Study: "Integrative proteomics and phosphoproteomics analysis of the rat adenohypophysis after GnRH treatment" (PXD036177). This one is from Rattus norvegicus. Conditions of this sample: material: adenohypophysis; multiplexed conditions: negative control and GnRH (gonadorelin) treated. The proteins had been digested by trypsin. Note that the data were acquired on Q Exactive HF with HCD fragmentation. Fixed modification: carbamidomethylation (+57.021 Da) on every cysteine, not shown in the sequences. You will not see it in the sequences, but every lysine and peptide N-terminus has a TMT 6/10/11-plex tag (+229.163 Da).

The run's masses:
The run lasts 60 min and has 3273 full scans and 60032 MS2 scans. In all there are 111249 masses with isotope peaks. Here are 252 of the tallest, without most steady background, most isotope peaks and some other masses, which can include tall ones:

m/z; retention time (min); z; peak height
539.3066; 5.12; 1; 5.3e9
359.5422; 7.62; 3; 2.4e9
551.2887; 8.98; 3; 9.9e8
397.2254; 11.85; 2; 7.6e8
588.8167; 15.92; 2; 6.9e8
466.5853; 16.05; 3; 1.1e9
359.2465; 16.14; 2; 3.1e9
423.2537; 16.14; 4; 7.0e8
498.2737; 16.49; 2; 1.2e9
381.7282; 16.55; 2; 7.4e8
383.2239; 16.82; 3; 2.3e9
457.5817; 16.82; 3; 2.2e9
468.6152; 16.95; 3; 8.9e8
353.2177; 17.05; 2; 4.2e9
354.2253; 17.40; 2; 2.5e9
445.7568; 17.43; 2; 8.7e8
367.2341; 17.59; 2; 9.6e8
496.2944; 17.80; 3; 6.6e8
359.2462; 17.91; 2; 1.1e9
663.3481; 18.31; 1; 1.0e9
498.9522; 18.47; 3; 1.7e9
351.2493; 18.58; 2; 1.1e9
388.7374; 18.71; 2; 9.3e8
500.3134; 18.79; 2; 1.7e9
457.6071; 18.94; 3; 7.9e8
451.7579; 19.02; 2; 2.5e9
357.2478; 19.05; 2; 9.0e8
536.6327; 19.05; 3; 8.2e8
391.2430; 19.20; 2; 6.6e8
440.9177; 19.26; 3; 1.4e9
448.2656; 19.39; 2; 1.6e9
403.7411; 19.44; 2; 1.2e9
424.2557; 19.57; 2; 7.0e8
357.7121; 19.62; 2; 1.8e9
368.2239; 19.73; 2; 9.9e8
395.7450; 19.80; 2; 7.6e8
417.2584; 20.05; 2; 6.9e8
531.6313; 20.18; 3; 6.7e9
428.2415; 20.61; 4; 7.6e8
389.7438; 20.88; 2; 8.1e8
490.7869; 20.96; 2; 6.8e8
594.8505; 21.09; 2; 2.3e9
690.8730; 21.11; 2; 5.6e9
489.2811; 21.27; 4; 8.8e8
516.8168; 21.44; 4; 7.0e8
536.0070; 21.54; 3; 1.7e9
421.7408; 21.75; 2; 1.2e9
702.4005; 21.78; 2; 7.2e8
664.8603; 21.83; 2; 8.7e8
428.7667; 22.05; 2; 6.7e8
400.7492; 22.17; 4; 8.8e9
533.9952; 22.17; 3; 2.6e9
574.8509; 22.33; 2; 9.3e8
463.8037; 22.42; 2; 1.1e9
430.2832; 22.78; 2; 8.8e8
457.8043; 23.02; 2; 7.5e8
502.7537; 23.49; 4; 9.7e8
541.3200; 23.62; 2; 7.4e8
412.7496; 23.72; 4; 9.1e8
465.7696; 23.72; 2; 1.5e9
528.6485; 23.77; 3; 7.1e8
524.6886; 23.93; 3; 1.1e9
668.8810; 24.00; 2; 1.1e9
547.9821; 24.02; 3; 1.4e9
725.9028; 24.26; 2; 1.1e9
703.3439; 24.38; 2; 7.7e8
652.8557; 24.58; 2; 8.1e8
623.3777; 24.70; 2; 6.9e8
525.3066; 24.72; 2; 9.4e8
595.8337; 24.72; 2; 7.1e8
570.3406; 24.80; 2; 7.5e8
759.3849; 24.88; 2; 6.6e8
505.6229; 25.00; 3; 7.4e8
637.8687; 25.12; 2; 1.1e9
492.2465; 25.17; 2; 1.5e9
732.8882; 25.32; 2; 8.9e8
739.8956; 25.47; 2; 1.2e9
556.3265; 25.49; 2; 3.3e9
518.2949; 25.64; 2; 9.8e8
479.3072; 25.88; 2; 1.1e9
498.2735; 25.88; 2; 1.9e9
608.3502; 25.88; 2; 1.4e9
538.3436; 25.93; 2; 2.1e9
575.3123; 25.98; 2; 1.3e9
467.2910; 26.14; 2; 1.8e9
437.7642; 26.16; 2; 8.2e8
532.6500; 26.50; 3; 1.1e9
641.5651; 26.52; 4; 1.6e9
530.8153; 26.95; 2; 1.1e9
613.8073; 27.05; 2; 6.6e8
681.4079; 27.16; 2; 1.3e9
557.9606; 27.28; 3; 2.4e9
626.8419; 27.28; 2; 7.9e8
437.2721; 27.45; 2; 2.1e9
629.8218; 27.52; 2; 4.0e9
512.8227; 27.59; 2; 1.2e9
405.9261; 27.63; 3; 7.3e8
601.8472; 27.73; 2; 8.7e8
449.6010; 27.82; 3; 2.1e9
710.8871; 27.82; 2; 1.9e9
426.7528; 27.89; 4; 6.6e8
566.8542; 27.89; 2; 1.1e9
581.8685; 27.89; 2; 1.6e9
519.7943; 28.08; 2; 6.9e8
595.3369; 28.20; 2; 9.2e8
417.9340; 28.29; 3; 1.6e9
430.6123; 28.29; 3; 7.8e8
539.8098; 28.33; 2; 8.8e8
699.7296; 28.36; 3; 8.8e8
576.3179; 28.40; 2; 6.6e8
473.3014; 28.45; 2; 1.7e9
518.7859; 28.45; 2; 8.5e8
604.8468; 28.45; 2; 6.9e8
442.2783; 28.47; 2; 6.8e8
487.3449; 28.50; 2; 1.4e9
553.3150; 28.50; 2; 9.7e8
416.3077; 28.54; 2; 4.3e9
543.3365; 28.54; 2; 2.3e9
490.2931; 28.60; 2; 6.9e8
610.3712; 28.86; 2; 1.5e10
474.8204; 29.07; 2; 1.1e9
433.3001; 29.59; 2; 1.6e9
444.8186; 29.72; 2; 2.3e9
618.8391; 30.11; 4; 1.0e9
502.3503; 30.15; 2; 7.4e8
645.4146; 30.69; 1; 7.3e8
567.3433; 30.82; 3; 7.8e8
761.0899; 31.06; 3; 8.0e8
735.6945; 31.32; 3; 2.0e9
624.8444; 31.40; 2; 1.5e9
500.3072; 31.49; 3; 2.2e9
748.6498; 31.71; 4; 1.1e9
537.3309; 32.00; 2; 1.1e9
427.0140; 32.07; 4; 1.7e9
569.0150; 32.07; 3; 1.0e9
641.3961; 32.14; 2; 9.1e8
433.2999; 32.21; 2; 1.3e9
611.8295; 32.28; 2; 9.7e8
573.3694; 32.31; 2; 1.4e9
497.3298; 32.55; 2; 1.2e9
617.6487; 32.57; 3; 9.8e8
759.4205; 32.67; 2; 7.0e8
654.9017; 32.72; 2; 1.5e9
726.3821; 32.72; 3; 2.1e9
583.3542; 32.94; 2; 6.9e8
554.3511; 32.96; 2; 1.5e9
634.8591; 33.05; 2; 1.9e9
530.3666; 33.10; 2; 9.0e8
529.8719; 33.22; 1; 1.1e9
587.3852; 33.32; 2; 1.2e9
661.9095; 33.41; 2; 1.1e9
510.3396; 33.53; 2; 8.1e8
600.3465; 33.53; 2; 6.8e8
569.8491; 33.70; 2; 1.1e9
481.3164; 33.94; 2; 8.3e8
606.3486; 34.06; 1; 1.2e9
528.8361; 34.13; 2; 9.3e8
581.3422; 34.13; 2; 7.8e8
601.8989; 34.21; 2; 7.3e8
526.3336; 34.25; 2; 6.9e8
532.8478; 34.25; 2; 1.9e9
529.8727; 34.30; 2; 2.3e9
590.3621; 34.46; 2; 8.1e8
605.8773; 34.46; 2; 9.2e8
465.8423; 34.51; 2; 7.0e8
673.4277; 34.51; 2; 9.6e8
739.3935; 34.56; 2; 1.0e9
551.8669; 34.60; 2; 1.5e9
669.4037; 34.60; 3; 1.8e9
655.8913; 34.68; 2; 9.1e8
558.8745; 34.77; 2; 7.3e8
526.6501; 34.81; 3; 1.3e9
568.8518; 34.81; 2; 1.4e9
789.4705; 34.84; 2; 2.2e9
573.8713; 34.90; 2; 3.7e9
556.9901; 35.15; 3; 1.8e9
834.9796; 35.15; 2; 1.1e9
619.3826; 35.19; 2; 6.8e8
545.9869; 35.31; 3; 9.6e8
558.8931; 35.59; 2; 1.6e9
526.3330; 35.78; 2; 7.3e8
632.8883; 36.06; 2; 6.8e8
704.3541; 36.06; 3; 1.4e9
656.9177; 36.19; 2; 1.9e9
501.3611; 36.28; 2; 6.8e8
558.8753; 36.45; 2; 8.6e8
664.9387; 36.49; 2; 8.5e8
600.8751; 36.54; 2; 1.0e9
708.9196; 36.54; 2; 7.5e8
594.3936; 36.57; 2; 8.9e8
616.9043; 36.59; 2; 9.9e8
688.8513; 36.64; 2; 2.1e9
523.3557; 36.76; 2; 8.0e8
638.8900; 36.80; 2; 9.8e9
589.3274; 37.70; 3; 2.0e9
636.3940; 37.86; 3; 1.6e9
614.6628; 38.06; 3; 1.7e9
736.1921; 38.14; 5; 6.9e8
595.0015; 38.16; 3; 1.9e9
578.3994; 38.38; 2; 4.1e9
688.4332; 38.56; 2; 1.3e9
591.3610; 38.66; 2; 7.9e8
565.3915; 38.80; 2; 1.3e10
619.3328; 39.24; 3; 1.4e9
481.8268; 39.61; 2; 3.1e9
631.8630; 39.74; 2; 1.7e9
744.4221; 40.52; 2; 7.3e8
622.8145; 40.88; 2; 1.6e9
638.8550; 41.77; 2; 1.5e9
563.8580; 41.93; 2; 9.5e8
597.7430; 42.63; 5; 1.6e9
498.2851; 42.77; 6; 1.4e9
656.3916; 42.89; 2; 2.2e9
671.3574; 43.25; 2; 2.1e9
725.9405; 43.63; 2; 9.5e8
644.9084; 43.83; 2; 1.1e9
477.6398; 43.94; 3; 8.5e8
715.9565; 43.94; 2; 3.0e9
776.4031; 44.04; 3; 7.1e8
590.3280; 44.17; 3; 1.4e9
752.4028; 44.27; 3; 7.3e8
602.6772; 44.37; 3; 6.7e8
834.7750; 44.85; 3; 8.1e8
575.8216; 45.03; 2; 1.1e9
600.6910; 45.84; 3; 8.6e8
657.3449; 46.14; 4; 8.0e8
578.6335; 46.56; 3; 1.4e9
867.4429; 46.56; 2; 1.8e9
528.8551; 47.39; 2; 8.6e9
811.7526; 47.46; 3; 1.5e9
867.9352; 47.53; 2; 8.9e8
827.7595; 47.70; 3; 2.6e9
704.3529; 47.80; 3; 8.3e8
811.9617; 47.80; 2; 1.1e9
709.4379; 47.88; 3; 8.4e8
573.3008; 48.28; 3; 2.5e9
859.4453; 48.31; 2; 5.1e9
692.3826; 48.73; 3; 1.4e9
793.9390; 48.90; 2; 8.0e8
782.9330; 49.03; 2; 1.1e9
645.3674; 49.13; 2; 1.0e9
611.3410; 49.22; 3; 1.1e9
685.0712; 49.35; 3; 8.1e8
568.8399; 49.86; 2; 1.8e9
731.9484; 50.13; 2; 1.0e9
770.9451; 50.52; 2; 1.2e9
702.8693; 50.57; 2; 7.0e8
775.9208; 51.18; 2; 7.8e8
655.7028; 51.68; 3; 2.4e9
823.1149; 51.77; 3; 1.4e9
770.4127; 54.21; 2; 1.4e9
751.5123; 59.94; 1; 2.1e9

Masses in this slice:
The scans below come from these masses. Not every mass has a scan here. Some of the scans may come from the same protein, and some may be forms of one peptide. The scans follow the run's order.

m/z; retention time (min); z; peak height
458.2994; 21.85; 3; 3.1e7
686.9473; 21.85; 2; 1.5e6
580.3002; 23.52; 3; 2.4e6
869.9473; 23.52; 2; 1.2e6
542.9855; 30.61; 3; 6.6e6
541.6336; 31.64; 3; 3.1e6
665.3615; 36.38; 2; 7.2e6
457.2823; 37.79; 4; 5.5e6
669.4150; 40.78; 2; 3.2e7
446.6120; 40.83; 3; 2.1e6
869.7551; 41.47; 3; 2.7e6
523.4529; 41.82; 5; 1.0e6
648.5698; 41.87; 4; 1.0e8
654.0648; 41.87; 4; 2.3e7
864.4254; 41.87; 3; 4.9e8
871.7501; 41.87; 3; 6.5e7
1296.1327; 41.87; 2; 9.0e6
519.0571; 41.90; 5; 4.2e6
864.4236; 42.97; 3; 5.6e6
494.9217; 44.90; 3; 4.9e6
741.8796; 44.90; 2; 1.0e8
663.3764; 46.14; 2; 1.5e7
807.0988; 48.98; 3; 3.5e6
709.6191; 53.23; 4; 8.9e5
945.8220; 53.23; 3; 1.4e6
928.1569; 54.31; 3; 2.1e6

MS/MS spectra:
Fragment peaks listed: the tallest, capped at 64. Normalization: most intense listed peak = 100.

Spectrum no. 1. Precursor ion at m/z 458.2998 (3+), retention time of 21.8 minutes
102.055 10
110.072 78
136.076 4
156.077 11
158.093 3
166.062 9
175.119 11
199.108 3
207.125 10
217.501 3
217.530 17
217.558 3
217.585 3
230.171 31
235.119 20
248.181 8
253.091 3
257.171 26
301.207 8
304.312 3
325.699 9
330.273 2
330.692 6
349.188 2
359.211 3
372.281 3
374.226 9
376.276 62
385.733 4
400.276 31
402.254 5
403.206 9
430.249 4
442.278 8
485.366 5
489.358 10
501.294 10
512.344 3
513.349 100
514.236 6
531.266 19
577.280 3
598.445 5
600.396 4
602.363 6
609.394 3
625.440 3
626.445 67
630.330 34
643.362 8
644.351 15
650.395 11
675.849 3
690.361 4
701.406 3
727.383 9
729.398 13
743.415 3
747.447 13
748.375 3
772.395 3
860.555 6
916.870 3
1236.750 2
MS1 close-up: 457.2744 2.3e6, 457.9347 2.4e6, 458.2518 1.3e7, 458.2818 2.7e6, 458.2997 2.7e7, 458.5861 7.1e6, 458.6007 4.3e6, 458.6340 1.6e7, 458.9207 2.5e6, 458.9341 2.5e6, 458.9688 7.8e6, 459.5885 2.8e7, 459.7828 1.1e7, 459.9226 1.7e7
Interpretation: AVLIPHHK (confident)
From: SEC23-interacting protein (Sec23ip, G3V8Q8)
Identified fragments:
376.28 y1 +K
257.17 y2(2+) +H
650.40 y3 +H
325.70 y3(2+)
747.45 y4 +P
374.23 y4(2+)
301.21 b1 +A
400.28 b2 +V
626.45 b4 +LI
860.56 b6 +PH
372.28 a2
485.37 a3
598.45 a4
207.13 internal-PH-CO
235.12 internal-PH
110.07 imm H
230.17 cleaved tag

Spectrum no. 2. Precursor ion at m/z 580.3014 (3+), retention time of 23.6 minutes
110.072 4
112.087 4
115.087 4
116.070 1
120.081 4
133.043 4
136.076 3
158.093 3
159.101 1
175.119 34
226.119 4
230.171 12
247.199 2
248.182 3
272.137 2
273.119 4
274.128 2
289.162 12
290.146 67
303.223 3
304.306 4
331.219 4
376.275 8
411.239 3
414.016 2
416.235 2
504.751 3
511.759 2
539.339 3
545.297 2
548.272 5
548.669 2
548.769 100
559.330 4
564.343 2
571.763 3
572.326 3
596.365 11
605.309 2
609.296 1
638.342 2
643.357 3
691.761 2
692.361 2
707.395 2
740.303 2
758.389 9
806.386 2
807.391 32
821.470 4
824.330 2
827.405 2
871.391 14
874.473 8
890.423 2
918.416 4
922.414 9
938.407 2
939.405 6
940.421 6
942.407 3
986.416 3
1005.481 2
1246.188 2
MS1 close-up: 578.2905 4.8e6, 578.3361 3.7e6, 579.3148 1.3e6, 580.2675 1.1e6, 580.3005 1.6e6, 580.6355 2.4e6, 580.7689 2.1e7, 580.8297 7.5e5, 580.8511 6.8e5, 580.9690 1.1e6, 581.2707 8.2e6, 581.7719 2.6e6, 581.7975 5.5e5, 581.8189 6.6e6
Interpretation: GEVGADCPQGYK (confident)
From: Latent transforming growth factor beta binding protein 3 (Ltbp3, A0A8I6AVC5)
Identified fragments:
376.28 y1 +K
539.34 y2 +Y
596.37 y3 +G
821.47 y5 +PQ
411.24 y5(2+)
548.77 y7(2+) +DC
416.24 b2 +GE
572.33 b4 +VG
643.36 b5 +A
758.39 b6 +D
918.42 b7 +C
707.40 y4-NH3
890.42 a7
133.04 imm C(cam)
136.08 imm Y
230.17 cleaved tag

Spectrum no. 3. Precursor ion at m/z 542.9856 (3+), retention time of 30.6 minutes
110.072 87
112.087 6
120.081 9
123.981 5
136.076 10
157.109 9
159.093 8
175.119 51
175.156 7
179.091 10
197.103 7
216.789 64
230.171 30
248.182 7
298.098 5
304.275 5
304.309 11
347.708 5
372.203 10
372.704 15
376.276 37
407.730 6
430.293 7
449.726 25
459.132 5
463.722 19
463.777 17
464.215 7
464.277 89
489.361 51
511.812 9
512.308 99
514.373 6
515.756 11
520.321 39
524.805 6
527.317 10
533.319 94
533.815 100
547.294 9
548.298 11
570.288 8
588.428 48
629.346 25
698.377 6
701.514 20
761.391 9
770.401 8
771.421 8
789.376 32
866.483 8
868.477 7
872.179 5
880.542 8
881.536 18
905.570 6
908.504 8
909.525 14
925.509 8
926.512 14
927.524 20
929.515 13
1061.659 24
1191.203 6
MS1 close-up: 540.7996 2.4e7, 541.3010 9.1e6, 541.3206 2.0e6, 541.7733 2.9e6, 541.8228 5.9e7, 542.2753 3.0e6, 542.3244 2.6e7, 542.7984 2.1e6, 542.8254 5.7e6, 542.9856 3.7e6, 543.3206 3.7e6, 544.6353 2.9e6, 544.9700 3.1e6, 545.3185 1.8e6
Interpretation: VQGDCHLVLK (confident)
From: BAI1-associated protein 3 (Baiap3, A0ABK0LCH6)
Identified fragments:
376.28 y1 +K
489.36 y2 +L
588.43 y3 +V
701.51 y4 +L
629.35 b4
789.38 b5 +C
463.72 b6(2+) +H
110.07 imm H
230.17 cleaved tag

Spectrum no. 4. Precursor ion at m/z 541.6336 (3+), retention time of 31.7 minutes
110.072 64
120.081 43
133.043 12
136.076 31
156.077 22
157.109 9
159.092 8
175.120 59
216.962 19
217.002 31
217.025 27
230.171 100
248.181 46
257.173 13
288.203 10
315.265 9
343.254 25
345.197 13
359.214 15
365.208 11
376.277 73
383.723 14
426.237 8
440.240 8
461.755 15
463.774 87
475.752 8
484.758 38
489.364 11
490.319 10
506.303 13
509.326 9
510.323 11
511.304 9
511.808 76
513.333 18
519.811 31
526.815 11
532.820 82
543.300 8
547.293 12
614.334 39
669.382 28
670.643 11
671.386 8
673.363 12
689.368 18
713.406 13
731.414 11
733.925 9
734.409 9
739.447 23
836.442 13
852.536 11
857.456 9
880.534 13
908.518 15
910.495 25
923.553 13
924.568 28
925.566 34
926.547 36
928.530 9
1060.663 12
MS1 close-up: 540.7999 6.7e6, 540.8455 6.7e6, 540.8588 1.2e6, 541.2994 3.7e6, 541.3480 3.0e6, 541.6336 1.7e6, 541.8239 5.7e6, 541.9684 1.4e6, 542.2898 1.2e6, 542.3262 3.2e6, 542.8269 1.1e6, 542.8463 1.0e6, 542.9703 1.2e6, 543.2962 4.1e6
Interpretation: EPSAVSGPPHLFR (confident)
From: BAI1-associated protein 3 (Baiap3, A0ABK0LCH6)
Identified fragments:
175.12 y1 +R
669.38 y5
383.72 y6(2+) +P
910.50 y8 +SG
359.21 b1 +E
543.30 b3 +PS
614.33 b4 +A
713.41 b5 +V
857.46 b7 +SG
157.11 y1-H2O
110.07 imm H
120.08 imm F
230.17 cleaved tag

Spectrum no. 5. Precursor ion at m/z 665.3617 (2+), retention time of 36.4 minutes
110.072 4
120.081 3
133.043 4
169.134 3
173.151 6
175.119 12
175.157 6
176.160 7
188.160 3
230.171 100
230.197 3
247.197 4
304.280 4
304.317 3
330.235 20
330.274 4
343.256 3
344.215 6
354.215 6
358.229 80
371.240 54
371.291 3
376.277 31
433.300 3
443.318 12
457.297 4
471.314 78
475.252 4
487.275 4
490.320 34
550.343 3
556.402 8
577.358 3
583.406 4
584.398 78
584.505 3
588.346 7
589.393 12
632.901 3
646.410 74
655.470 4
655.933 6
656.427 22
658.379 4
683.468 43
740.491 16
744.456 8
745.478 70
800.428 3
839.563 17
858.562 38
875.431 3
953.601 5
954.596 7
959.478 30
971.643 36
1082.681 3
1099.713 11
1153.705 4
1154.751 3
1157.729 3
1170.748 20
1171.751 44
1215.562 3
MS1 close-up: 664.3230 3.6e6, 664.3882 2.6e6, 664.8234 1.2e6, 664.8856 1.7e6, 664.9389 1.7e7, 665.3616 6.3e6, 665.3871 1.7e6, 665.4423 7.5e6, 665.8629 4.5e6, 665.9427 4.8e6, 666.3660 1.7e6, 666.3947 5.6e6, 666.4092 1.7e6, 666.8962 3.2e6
Interpretation: NLNSWDPVR (probable)
From: NLR family member X1 (Nlrx1, Q5FVQ8)
Identified fragments:
175.12 y1 +R
371.24 y3 +PV
344.22 b1 +N
457.30 b2 +L
658.38 b4 +NS
959.48 b6 +WD
354.22 y3-NH3
230.17 cleaved tag
Probable co-eluting peptide: QLIVGVNK (2+), giving y1 376.28, b2 471.31, y2 490.32, b3 584.40, y4 646.41, b4 683.47, b5 740.49, y5 745.48, y6 858.56, b7 953.60, y7 971.64

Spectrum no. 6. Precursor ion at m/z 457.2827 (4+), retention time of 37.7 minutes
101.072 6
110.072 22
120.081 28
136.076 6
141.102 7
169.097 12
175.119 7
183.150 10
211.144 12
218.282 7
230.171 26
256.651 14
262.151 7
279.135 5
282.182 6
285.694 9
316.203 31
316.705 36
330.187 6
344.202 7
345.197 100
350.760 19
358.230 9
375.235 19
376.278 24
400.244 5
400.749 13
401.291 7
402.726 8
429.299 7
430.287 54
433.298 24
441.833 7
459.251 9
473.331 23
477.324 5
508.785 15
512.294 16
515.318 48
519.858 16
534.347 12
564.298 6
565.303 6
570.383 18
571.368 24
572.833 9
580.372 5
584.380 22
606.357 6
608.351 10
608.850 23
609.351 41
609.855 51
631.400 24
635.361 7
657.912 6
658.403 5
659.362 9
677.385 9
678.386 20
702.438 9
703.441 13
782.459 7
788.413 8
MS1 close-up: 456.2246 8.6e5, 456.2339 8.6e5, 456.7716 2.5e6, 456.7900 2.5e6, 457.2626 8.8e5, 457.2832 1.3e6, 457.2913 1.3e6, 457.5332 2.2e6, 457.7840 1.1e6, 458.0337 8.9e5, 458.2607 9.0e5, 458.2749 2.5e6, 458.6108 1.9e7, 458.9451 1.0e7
Interpretation: KLPIQEFHLSR (confident)
From: Flap endonuclease 1 (Fen1, Q5XIP6)
Identified fragments:
175.12 y1 +R
262.15 y2 +S
375.24 y3 +L
512.29 y4 +H
256.65 y4(2+)
659.36 y5 +F
330.19 y5(2+)
788.41 y6 +E
350.76 b2(2+) +KL
519.86 b5(2+) +PIQ
584.38 b6(2+) +E
657.91 b7(2+) +F
101.07 imm Q
110.07 imm H
120.08 imm F
230.17 cleaved tag

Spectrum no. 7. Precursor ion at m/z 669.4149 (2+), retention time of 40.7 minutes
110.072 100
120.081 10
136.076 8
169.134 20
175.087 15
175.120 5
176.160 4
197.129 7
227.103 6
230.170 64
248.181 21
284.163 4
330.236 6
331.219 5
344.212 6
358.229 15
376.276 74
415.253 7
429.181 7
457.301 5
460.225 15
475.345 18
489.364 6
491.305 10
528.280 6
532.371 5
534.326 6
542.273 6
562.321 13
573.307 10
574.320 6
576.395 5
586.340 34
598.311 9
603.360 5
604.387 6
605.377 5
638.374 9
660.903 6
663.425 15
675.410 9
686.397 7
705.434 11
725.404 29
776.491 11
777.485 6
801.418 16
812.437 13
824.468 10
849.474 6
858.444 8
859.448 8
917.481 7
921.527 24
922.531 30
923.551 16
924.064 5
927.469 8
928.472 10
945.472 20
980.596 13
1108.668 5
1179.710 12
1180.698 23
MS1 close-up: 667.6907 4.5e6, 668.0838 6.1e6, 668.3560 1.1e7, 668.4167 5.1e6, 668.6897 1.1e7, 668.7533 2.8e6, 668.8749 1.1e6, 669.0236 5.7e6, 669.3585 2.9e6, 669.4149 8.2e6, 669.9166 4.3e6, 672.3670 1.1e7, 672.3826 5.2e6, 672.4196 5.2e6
Interpretation: QGFISSLK (confident)
From: SEC23-interacting protein (Sec23ip, G3V8Q8)
Identified fragments:
376.28 y1 +K
489.36 y2 +L
576.40 y3 +S
663.43 y4 +S
980.60 y7 +GFI
358.23 b1 +Q
415.25 b2 +G
562.32 b3 +F
675.41 b4 +I
849.47 b6 +SS
330.24 a1
534.33 a3
660.90 prec-NH3(2+)
120.08 imm F
230.17 cleaved tag

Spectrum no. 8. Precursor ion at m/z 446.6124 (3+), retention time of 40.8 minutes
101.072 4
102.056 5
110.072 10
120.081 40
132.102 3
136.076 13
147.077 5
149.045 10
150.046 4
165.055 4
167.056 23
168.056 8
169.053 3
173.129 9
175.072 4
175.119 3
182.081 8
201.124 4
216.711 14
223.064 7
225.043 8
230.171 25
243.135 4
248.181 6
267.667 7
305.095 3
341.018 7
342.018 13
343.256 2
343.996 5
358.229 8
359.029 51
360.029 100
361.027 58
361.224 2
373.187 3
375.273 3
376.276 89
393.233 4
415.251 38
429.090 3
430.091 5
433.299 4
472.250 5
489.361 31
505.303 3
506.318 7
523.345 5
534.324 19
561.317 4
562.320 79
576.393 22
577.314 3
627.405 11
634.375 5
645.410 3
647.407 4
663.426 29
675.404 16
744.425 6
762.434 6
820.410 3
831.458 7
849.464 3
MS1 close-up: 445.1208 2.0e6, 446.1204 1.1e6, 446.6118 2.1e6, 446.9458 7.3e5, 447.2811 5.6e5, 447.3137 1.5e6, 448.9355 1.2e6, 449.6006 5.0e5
Same neutral mass as scan 7, in a different charge state and at about the same time. Shared peaks include scan 7's b2, b3, b4, b6, y1, y2, y3 and y4.
Interpretation: QGFISSLK (confident)
From: SEC23-interacting protein (Sec23ip, G3V8Q8)
Identified fragments:
376.28 y1 +K
489.36 y2 +L
576.39 y3 +S
663.43 y4 +S
358.23 b1 +Q
415.25 b2 +G
562.32 b3 +F
675.40 b4 +I
762.43 b5 +S
849.46 b6 +S
645.41 y4-H2O
744.43 b5-H2O
831.46 b6-H2O
534.32 a3
647.41 a4
147.08 internal-SS-CO
173.13 internal-IS-CO
175.07 internal-SS
201.12 internal-IS
101.07 imm Q
120.08 imm F
230.17 cleaved tag

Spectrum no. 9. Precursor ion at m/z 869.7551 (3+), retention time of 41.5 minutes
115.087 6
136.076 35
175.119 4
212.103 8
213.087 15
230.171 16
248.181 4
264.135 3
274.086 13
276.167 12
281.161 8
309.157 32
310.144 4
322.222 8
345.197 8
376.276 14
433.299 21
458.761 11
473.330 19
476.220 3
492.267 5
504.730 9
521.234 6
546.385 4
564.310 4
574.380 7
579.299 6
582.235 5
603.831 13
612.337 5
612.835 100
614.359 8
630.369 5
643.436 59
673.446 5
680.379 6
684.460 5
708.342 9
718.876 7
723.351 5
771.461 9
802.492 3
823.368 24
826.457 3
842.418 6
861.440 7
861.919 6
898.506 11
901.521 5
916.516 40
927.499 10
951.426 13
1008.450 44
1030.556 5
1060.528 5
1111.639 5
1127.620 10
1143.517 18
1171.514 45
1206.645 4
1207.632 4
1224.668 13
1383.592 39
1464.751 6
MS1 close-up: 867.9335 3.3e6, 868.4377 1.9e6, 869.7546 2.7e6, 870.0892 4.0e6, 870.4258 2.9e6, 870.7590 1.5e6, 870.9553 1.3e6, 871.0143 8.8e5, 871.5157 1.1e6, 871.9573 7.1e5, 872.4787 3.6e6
Interpretation: DFSEDQGYPDPPNP(ox)CPLGK (probable)
From: Neuroendocrine protein 7B2 (Scg5, P27682)
Identified fragments:
376.28 y1 +K
433.30 y2 +G
546.39 y3 +L
643.44 y4 +P
322.22 y4(2+)
916.52 y6 +P(ox)C
458.76 y6(2+)
1030.56 y7 +N
1127.62 y8 +P
564.31 y8(2+)
1224.67 y9 +P
612.84 y9(2+)
718.88 y11(2+) +PD
345.20 b1 +D
492.27 b2 +F
579.30 b3 +S
708.34 b4 +E
823.37 b5 +D
951.43 b6 +Q
1008.45 b7 +G
1171.51 b8 +Y
1383.59 b10 +PD
1207.63 y9-NH3
1143.52 a8
212.10 internal-PN
213.09 internal-PD
274.09 internal-P(ox)C
309.16 internal-PPN
521.23 internal-PDPPN
582.24 internal-PPNP(ox)C
136.08 imm Y
230.17 cleaved tag

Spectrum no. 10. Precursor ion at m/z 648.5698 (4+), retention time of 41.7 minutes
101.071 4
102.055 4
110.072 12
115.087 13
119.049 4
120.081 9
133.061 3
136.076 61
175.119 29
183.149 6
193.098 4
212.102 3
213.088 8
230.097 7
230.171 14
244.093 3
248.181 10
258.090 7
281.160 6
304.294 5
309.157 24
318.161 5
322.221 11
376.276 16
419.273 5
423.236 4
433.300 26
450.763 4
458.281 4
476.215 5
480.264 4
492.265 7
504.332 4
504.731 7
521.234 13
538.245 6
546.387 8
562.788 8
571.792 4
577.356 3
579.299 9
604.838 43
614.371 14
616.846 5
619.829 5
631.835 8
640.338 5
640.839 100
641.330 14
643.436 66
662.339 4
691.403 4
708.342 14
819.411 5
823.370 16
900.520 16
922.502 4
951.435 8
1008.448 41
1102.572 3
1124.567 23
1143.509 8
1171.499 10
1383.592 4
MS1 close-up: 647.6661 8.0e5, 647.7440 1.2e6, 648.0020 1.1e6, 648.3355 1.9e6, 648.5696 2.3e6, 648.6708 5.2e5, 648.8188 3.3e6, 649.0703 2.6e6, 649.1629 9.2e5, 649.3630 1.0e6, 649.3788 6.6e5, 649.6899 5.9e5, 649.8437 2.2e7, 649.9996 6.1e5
Compared with scan 9, the neutral mass is about 15.99 Da lighter. Shared peaks include scan 9's b6, b7, b10, y1, y2, y3, y4 and y4(2+). Shifted by that mass, divided by the ion's charge: scan 9's y6 to 900.52, y6(2+) to 450.76, y9(2+) to 604.84.
Interpretation: DFSEDQGYPDPPNPCPLGK (confident)
From: Neuroendocrine protein 7B2 (Scg5, P27682)
Identified fragments:
376.28 y1 +K
433.30 y2 +G
546.39 y3 +L
643.44 y4 +P
322.22 y4(2+)
900.52 y6 +PC
450.76 y6(2+)
604.84 y9(2+) +PPN
492.27 b2 +DF
579.30 b3 +S
708.34 b4 +E
823.37 b5 +D
951.44 b6 +Q
1008.45 b7 +G
1383.59 b10 +YPD
212.10 internal-PN
213.09 internal-PD
230.10 internal-PC-CO
244.09 internal-DQ
258.09 internal-PC
309.16 internal-PPN
521.23 internal-PDPPN
101.07 imm Q
102.06 imm E
120.08 imm F
136.08 imm Y
230.17 cleaved tag

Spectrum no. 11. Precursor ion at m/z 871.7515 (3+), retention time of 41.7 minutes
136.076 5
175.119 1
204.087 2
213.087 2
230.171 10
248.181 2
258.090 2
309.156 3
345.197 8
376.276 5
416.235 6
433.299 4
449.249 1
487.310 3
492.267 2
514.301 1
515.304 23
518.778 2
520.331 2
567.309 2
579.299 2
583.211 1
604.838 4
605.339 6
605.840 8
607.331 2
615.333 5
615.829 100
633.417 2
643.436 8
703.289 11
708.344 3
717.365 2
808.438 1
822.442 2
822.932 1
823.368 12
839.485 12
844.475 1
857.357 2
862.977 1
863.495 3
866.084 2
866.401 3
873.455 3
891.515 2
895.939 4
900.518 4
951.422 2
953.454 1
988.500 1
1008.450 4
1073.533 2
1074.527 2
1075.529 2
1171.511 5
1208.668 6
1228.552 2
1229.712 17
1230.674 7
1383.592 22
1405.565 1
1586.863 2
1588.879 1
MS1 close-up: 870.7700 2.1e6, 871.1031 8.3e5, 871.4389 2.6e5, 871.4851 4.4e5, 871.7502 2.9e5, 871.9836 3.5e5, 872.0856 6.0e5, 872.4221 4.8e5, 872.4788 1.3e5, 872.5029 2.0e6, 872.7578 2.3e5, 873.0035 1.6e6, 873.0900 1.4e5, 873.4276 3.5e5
Compared with scan 10, this peptide measures about 21.98 Da heavier. The peaks in common include scan 10's b5, b6, b7, y1, y2, y4, y6 and y9(2+). Shifted by that mass: scan 10's b10 to 1405.57.
Interpretation: DFSEDQGYPDPPNPCPLGK and a sodium ion in place of a proton (+21.982 Da), position not fixed by the fragments (probable)
From: Neuroendocrine protein 7B2 (Scg5, P27682)
Identified fragments:
376.28 y1 +K
433.30 y2 +G
643.44 y4 +PL
900.52 y6 +PC
1208.67 y9 +PPN
604.84 y9(2+)
895.94 y14(2+)
953.45 y15(2+) +D
345.20 b1 +D
492.27 b2 +F
579.30 b3 +S
708.34 b4 +E
823.37 b5 +D
951.42 b6 +Q
1008.45 b7 +G
1171.51 b8 +Y
1405.57 b10 +PD(na)
309.16 internal-PPN
136.08 imm Y
230.17 cleaved tag
605.34 y9(2+) isotope
605.84 y9(2+) 2nd isotope

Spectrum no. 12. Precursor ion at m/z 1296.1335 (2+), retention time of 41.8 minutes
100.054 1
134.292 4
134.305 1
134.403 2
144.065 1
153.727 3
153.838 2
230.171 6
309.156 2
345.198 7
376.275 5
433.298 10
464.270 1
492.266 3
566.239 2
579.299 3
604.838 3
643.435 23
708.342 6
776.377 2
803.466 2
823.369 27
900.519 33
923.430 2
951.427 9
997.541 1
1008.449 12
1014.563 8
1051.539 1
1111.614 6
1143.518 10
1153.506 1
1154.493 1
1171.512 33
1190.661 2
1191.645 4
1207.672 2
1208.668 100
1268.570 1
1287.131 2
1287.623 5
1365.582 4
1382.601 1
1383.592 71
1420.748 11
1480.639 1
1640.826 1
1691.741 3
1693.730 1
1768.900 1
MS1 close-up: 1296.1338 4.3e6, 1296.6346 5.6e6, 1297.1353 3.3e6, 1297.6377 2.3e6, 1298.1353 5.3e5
Same neutral mass as scan 10, in a different charge state and at about the same time. The peaks in common include scan 10's b6, b7, b10, y1, y2, y4, y6 and y9(2+).
Interpretation: DFSEDQGYPDPPNPCPLGK (confident)
From: Neuroendocrine protein 7B2 (Scg5, P27682)
Identified fragments:
376.28 y1 +K
433.30 y2 +G
643.44 y4 +PL
803.47 y5 +C
900.52 y6 +P
1014.56 y7 +N
1111.61 y8 +P
1208.67 y9 +P
604.84 y9(2+)
1420.75 y11 +PD
1640.83 y13 +GY
1768.90 y14 +Q
345.20 b1 +D
492.27 b2 +F
579.30 b3 +S
708.34 b4 +E
823.37 b5 +D
951.43 b6 +Q
1008.45 b7 +G
1171.51 b8 +Y
1268.57 b9 +P
1383.59 b10 +D
1480.64 b11 +P
1691.74 b13 +PN
997.54 y7-NH3
1191.65 y9-NH3
1153.51 b8-H2O
1154.49 b8-NH3
1365.58 b10-H2O
464.27 a2
923.43 a6
1143.52 a8
1287.13 prec-H2O(2+)
1287.62 prec-NH3(2+)
309.16 internal-PPN
566.24 internal-PPNPC
230.17 cleaved tag

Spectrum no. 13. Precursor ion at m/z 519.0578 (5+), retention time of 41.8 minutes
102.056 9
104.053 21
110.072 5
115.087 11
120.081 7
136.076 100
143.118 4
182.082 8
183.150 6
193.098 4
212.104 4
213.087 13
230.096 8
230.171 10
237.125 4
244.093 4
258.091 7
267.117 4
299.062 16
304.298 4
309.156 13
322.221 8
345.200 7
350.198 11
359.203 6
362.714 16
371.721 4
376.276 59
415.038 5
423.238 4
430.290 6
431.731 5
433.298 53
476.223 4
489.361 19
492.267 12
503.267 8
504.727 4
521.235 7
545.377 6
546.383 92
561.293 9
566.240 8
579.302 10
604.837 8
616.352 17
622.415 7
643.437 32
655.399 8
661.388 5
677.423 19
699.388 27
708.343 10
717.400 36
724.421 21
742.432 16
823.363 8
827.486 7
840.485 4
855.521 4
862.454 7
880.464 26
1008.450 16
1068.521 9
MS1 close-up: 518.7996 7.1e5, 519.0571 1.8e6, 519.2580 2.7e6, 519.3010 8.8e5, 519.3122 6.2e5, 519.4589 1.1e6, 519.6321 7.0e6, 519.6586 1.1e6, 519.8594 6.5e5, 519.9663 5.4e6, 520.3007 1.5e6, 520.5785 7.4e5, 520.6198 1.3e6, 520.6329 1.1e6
Same neutral mass as scan 12, in a different charge state and at about the same time. Recurring here: that scan's b3, b4, b5, b7, y1, y2, y4 and y9(2+).
Interpretation: DFSEDQGYPDPPNPCPLGK (confident)
From: Neuroendocrine protein 7B2 (Scg5, P27682)
Identified fragments:
376.28 y1 +K
433.30 y2 +G
546.38 y3 +L
643.44 y4 +P
322.22 y4(2+)
604.84 y9(2+)
345.20 b1 +D
492.27 b2 +F
579.30 b3 +S
708.34 b4 +E
823.36 b5 +D
1008.45 b7 +QG
561.29 b3-H2O
212.10 internal-PN
213.09 internal-PD
230.10 internal-PC-CO
244.09 internal-DQ
258.09 internal-PC
309.16 internal-PPN
521.24 internal-PDPPN
566.24 internal-PPNPC
102.06 imm E
120.08 imm F
136.08 imm Y
230.17 cleaved tag
Probable co-eluting peptide: DTGITYMGIK (3+), giving y2 489.36, b3 503.27, b4 616.35, y4 677.42, b5 717.40, y5 840.49, b6 880.46, b8 1068.52

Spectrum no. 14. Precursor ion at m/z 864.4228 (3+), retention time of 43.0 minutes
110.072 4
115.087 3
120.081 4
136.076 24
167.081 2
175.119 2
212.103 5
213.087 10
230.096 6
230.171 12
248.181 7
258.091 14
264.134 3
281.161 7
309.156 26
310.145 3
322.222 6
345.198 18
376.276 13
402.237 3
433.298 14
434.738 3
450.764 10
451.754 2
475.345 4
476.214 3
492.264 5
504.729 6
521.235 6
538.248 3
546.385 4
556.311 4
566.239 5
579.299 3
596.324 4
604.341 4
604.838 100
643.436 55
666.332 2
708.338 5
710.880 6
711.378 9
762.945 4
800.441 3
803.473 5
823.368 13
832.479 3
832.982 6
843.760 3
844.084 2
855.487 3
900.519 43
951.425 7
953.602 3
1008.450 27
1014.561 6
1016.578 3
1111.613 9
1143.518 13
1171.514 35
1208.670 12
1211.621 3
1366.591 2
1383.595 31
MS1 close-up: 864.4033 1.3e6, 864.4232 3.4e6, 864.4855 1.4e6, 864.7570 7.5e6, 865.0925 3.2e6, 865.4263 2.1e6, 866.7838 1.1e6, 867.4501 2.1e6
Same neutral mass as scan 10, in a different charge state. The peaks in common include scan 10's y1, y2, y3, y4, y4(2+), y6, y6(2+) and y9(2+).
Interpretation: DFSEDQGYPDPPNPCPLGK (confident)
From: Neuroendocrine protein 7B2 (Scg5, P27682)
Identified fragments:
376.28 y1 +K
433.30 y2 +G
546.39 y3 +L
643.44 y4 +P
322.22 y4(2+)
803.47 y5 +C
402.24 y5(2+)
900.52 y6 +P
450.76 y6(2+)
1014.56 y7 +N
1111.61 y8 +P
556.31 y8(2+)
1208.67 y9 +P
604.84 y9(2+)
710.88 y11(2+) +PD
345.20 b1 +D
492.26 b2 +F
579.30 b3 +S
708.34 b4 +E
823.37 b5 +D
951.43 b6 +Q
1008.45 b7 +G
1171.51 b8 +Y
1383.60 b10 +PD
596.32 y9-NH3(2+)
1143.52 a8
212.10 internal-PN
213.09 internal-PD
230.10 internal-PC-CO
258.09 internal-PC
309.16 internal-PPN
521.24 internal-PDPPN
566.24 internal-PPNPC
120.08 imm F
136.08 imm Y
230.17 cleaved tag
711.38 y11(2+) isotope

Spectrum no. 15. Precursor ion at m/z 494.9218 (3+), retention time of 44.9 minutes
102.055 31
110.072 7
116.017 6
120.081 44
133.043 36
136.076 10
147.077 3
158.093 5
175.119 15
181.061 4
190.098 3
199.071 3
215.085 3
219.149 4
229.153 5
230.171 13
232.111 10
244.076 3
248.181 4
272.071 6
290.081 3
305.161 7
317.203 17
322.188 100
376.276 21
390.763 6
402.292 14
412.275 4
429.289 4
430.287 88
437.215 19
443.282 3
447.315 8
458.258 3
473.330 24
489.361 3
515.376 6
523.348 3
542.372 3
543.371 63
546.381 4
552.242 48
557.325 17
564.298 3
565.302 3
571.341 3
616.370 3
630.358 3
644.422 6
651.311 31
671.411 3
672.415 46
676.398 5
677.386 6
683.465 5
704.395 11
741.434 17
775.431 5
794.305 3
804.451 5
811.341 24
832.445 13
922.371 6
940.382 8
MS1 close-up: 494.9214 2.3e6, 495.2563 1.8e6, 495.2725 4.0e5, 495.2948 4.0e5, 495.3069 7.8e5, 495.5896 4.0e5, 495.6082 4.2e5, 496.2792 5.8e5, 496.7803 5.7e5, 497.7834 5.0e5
Interpretation: SIIECVDDFR (confident)
From: SEC23-interacting protein (Sec23ip, G3V8Q8)
Identified fragments:
175.12 y1 +R
322.19 y2 +F
437.22 y3 +D
552.24 y4 +D
651.31 y5 +V
811.34 y6 +C
940.38 y7 +E
317.20 b1 +S
430.29 b2 +I
543.37 b3 +I
672.42 b4 +E
832.45 b5 +C
158.09 y1-NH3
305.16 y2-NH3
922.37 y7-H2O
412.28 b2-H2O
402.29 a2
515.38 a3
644.42 a4
804.45 a5
272.07 internal-EC-H2O
290.08 internal-EC
102.06 imm E
120.08 imm F
133.04 imm C(cam)
230.17 cleaved tag

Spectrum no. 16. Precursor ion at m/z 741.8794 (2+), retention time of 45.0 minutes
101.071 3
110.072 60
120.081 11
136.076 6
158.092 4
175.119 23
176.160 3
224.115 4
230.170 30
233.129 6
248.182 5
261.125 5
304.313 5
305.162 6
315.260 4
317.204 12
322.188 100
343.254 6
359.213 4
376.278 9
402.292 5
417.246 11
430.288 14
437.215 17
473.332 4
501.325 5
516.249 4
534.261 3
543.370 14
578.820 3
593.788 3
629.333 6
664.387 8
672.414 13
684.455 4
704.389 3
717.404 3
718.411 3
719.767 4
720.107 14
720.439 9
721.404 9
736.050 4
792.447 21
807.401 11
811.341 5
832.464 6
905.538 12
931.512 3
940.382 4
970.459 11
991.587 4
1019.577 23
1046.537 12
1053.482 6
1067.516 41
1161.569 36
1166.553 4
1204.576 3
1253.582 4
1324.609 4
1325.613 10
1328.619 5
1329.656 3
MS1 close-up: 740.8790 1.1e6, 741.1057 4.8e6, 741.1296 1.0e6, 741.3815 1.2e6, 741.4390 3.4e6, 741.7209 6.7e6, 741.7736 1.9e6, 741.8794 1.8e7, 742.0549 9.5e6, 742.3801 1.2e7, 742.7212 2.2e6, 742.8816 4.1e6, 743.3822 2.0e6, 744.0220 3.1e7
Same neutral mass as scan 15, at another charge and at about the same time. Shared peaks include scan 15's b2, b3, b4, y1, y2, y3, y6 and y7.
Interpretation: SIIECVDDFR (confident)
From: SEC23-interacting protein (Sec23ip, G3V8Q8)
Identified fragments:
175.12 y1 +R
322.19 y2 +F
437.22 y3 +D
811.34 y6 +CVD
940.38 y7 +E
1166.55 y9 +II
317.20 b1 +S
430.29 b2 +I
543.37 b3 +I
672.41 b4 +E
931.51 b6 +CV
1046.54 b7 +D
1161.57 b8 +D
158.09 y1-NH3
305.16 y2-NH3
402.29 a2
516.25 internal-IIEC
120.08 imm F
230.17 cleaved tag

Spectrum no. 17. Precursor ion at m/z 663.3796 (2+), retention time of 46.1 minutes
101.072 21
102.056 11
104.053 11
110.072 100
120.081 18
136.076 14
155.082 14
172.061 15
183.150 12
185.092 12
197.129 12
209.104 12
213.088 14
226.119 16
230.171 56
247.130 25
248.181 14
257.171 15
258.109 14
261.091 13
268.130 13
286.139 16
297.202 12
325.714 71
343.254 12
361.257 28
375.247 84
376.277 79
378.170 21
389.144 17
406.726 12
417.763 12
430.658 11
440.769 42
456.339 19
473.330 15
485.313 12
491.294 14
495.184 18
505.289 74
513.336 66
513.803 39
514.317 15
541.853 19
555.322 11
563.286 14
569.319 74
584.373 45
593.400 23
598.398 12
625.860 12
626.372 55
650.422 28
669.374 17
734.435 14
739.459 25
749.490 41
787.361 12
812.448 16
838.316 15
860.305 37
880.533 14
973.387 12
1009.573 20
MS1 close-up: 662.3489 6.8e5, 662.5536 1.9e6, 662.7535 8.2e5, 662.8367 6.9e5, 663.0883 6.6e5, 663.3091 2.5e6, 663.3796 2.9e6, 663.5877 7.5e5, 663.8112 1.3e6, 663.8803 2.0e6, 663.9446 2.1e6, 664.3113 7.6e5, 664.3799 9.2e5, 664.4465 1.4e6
Interpretation: LLHGVMEQLG (confident)
From: Neuroendocrine protein 7B2 (Scg5, P27682)
Identified fragments:
343.25 b1 +L
456.34 b2 +L
593.40 b3 +H
650.42 b4 +G
749.49 b5 +V
375.25 b5(2+)
880.53 b6 +M
440.77 b6(2+)
1009.57 b7 +E
505.29 b7(2+)
569.32 b8(2+) +Q
625.86 b9(2+) +L
101.07 imm Q
102.06 imm E
104.05 imm M
110.07 imm H
230.17 cleaved tag

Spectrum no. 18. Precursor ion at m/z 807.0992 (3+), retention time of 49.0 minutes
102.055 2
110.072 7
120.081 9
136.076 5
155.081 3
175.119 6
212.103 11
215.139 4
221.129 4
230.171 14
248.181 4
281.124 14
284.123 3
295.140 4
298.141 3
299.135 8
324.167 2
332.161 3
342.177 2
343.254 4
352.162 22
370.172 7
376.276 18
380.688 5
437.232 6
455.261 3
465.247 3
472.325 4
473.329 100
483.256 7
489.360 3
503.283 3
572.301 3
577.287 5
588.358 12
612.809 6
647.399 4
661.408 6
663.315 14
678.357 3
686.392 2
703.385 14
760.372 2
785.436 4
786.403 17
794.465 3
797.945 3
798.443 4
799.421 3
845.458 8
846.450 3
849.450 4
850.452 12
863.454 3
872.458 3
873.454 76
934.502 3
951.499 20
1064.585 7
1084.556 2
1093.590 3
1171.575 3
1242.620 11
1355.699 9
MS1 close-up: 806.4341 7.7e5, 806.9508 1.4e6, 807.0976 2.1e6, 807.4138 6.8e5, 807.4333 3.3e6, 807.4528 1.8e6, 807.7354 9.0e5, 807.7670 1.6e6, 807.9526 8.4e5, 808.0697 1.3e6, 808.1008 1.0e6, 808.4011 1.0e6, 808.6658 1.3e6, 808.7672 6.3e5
Interpretation: ICCPLPGGSALITFDDPK (confident)
From: Interferon-induced protein 35 (Ifi35, F7FJL7)
Identified fragments:
376.28 y1 +K
473.33 y2 +P
588.36 y3 +D
703.39 y4 +D
850.45 y5 +F
951.50 y6 +T
1064.59 y7 +I
343.25 b1 +I
503.28 b2 +C
663.32 b3 +C
760.37 b4 +P
873.45 b5 +L
1084.56 b8 +PGG
1171.58 b9 +S
1242.62 b10 +A
1355.70 b11 +L
845.46 a5
155.08 internal-PG
212.10 internal-PGG
215.14 internal-IT
299.14 internal-PGGS
370.17 internal-PGGSA
483.26 internal-PGGSAL
120.08 imm F
230.17 cleaved tag

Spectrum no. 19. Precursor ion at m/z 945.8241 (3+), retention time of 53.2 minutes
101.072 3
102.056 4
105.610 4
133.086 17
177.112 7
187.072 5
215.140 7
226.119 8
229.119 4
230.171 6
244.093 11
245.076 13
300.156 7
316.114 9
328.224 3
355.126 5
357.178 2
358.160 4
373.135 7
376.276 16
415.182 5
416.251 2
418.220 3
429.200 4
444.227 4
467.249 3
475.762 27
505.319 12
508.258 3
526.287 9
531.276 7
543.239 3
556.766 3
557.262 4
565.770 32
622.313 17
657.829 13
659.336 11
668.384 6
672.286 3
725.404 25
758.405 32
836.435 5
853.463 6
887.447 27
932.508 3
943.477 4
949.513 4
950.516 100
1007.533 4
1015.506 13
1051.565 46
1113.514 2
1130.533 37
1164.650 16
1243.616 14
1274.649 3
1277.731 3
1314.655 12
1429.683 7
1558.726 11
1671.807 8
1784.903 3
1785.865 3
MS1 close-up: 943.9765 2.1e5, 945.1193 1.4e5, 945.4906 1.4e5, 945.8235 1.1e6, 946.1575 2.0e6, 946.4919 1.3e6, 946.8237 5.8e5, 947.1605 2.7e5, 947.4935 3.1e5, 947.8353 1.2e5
Interpretation: WDQVEQDLADELITPQGYEK (confident)
From: BAI1-associated protein 3 (Baiap3, A0ABK0LCH6)
Identified fragments:
376.28 y1 +K
505.32 y2 +E
668.38 y3 +Y
725.40 y4 +G
853.46 y5 +Q
950.52 y6 +P
475.76 y6(2+)
1051.57 y7 +T
526.29 y7(2+)
1164.65 y8 +I
1277.73 y9 +L
416.25 b1 +W
531.28 b2 +D
659.34 b3 +Q
758.41 b4 +V
887.45 b5 +E
1015.51 b6 +Q
1130.53 b7 +D
1243.62 b8 +L
1314.66 b9 +A
1429.68 b10 +D
1558.73 b11 +E
1671.81 b12 +L
1784.90 b13 +I
836.44 y5-NH3
932.51 y6-H2O
467.25 y6-NH3(2+)
1113.51 b7-NH3
187.07 internal-AD
215.14 internal-IT
226.12 internal-PQ
229.12 internal-VE
244.09 internal-DQ
245.08 internal-DE
300.16 internal-DLA
316.11 internal-ADE
328.22 internal-LIT
355.13 internal-EQD-H2O
357.18 internal-QVE
358.16 internal-DEL
373.14 internal-EQD
415.18 internal-DLAD
429.20 internal-LADE
101.07 imm Q
102.06 imm E
230.17 cleaved tag

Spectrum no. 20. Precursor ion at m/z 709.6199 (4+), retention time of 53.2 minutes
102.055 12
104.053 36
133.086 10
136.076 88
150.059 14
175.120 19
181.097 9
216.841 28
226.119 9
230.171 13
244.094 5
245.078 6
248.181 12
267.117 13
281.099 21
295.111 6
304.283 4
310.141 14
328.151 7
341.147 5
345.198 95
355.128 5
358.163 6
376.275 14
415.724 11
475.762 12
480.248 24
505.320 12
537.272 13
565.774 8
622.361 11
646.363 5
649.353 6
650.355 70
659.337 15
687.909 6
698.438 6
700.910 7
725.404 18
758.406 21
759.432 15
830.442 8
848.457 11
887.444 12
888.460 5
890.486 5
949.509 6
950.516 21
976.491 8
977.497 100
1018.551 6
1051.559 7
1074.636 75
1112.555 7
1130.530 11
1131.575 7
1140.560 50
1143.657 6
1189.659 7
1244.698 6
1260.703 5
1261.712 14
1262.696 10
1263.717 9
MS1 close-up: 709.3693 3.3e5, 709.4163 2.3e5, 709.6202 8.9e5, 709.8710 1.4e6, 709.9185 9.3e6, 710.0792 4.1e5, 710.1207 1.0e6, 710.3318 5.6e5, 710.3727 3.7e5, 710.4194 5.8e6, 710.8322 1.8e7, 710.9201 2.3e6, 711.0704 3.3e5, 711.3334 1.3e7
The same neutral mass as scan 19, at another charge and at about the same time. Recurring here: that scan's b5, b7, y1, y2, y4, y6, y6(2+) and y7.
Interpretation: WDQVEQDLADELITPQGYEK (probable)
From: BAI1-associated protein 3 (Baiap3, A0ABK0LCH6)
Identified fragments:
376.28 y1 +K
505.32 y2 +E
725.40 y4 +GY
950.52 y6 +PQ
475.76 y6(2+)
1051.56 y7 +T
659.34 b3 +WDQ
758.41 b4 +V
887.44 b5 +E
1130.53 b7 +QD
1260.70 y9-NH3
358.16 internal-DEL
102.06 imm E
136.08 imm Y
230.17 cleaved tag

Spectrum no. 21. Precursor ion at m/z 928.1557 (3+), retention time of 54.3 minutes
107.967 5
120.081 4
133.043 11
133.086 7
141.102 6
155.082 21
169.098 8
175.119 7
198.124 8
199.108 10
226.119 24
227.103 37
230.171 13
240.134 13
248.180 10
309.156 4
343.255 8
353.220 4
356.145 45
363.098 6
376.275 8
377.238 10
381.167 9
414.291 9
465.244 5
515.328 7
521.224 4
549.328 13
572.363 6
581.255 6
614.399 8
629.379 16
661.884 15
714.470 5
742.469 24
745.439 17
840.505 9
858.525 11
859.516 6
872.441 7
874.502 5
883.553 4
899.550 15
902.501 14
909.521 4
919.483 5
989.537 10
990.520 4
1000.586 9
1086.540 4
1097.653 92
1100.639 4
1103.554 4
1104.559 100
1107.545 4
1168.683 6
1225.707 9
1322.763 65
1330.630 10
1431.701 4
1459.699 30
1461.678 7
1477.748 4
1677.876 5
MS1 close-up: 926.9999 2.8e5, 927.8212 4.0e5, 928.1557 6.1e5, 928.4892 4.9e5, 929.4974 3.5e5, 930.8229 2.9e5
Interpretation: LAGTGLCSDPEEPGAPAAIMVNLLR selected as M+1 (confident)
From: NLR family member X1 (Nlrx1, Q5FVQ8)
Identified fragments:
175.12 y1 +R
515.33 y4 +NLL
614.40 y5 +V
745.44 y6 +M
858.53 y7 +I
1000.59 y9 +AA
1097.65 y10 +P
549.33 y10(2+)
1168.68 y11 +A
1225.71 y12 +G
1322.76 y13 +P
661.88 y13(2+)
1677.88 y16 +PEE
343.26 b1 +L
414.29 b2 +A
572.36 b4 +GT
629.38 b5 +G
742.47 b6 +L
902.50 b7 +C
989.54 b8 +S
1104.56 b9 +D
1459.70 b12 +PEE
1086.54 b9-H2O
714.47 a6
874.50 a7
1431.70 a12
141.10 internal-AP-CO
155.08 internal-PG
169.10 internal-AP
199.11 internal-PE-CO
226.12 internal-PGA
227.10 internal-PE
240.13 internal-APA
353.22 internal-PAAI
356.15 internal-PEE
363.10 internal-CSD
465.24 internal-PGAPAA
581.26 internal-PEEPGA
133.04 imm C(cam)
230.17 cleaved tag

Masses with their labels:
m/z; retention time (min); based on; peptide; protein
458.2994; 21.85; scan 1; AVLIPHHK; Sec23ip
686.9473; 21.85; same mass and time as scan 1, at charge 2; AVLIPHHK; Sec23ip
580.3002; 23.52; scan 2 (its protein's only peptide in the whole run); GEVGADCPQGYK; Ltbp3 (rests on one peptide)
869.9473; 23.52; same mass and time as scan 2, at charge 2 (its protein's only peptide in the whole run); GEVGADCPQGYK; Ltbp3 (rests on one peptide)
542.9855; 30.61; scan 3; VQGDCHLVLK; Baiap3
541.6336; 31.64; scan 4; EPSAVSGPPHLFR; Baiap3
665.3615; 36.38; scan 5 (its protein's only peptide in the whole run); NLNSWDPVR; Nlrx1 (rests on one peptide)
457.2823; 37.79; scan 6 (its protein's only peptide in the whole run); KLPIQEFHLSR; Fen1 (rests on one peptide)
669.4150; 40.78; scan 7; QGFISSLK; Sec23ip
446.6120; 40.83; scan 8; QGFISSLK; Sec23ip
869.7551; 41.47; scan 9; DFSEDQGYPDPPNP(ox)CPLGK; Scg5
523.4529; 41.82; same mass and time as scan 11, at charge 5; DFSEDQGYPDPPNPCPLGK with a sodium ion in place of a proton (+21.982 Da) (unlocalised); Scg5
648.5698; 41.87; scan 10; DFSEDQGYPDPPNPCPLGK; Scg5
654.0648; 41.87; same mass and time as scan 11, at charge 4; DFSEDQGYPDPPNPCPLGK, carrying a sodium ion in place of a proton (+21.982 Da) at an undetermined site; Scg5
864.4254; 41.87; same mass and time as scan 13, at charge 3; DFSEDQGYPDPPNPCPLGK; Scg5
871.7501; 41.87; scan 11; DFSEDQGYPDPPNPCPLGK with a sodium ion in place of a proton (+21.982 Da); the site is not settled; Scg5
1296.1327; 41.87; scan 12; DFSEDQGYPDPPNPCPLGK; Scg5
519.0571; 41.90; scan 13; DFSEDQGYPDPPNPCPLGK; Scg5
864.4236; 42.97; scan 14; DFSEDQGYPDPPNPCPLGK; Scg5
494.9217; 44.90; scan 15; SIIECVDDFR; Sec23ip
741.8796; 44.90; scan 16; SIIECVDDFR; Sec23ip
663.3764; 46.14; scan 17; LLHGVMEQLG; Scg5
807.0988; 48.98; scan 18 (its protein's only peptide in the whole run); ICCPLPGGSALITFDDPK; Ifi35 (rests on one peptide)
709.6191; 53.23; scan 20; WDQVEQDLADELITPQGYEK; Baiap3
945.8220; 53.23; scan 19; WDQVEQDLADELITPQGYEK; Baiap3
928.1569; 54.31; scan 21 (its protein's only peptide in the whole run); LAGTGLCSDPEEPGAPAAIMVNLLR selected as M+1; Nlrx1 (rests on one peptide)

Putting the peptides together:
- Scans 1, 7, 8, 15 and 16: 3 peptides of SEC23-interacting protein (Sec23ip, G3V8Q8). These scans cover residues 460-469, 842-849 and 871-878 of its 999 residues.
- Scans 3, 4, 19 and 20: 3 peptides of BAI1-associated protein 3 (Baiap3, A0ABK0LCH6). These scans cover residues 339-348, 1153-1165 and 1287-1306 of its 1405 residues.
- Scans 5 and 21: 2 peptides of NLR family member X1 (Nlrx1, Q5FVQ8). These scans cover residues 251-275 and 918-926 of its 973 residues.
- Scans 9, 10, 11, 12, 13, 14 and 17: 2 peptides of Neuroendocrine protein 7B2 (Scg5, P27682). These scans cover residues 41-50 and 104-122 of its 210 residues.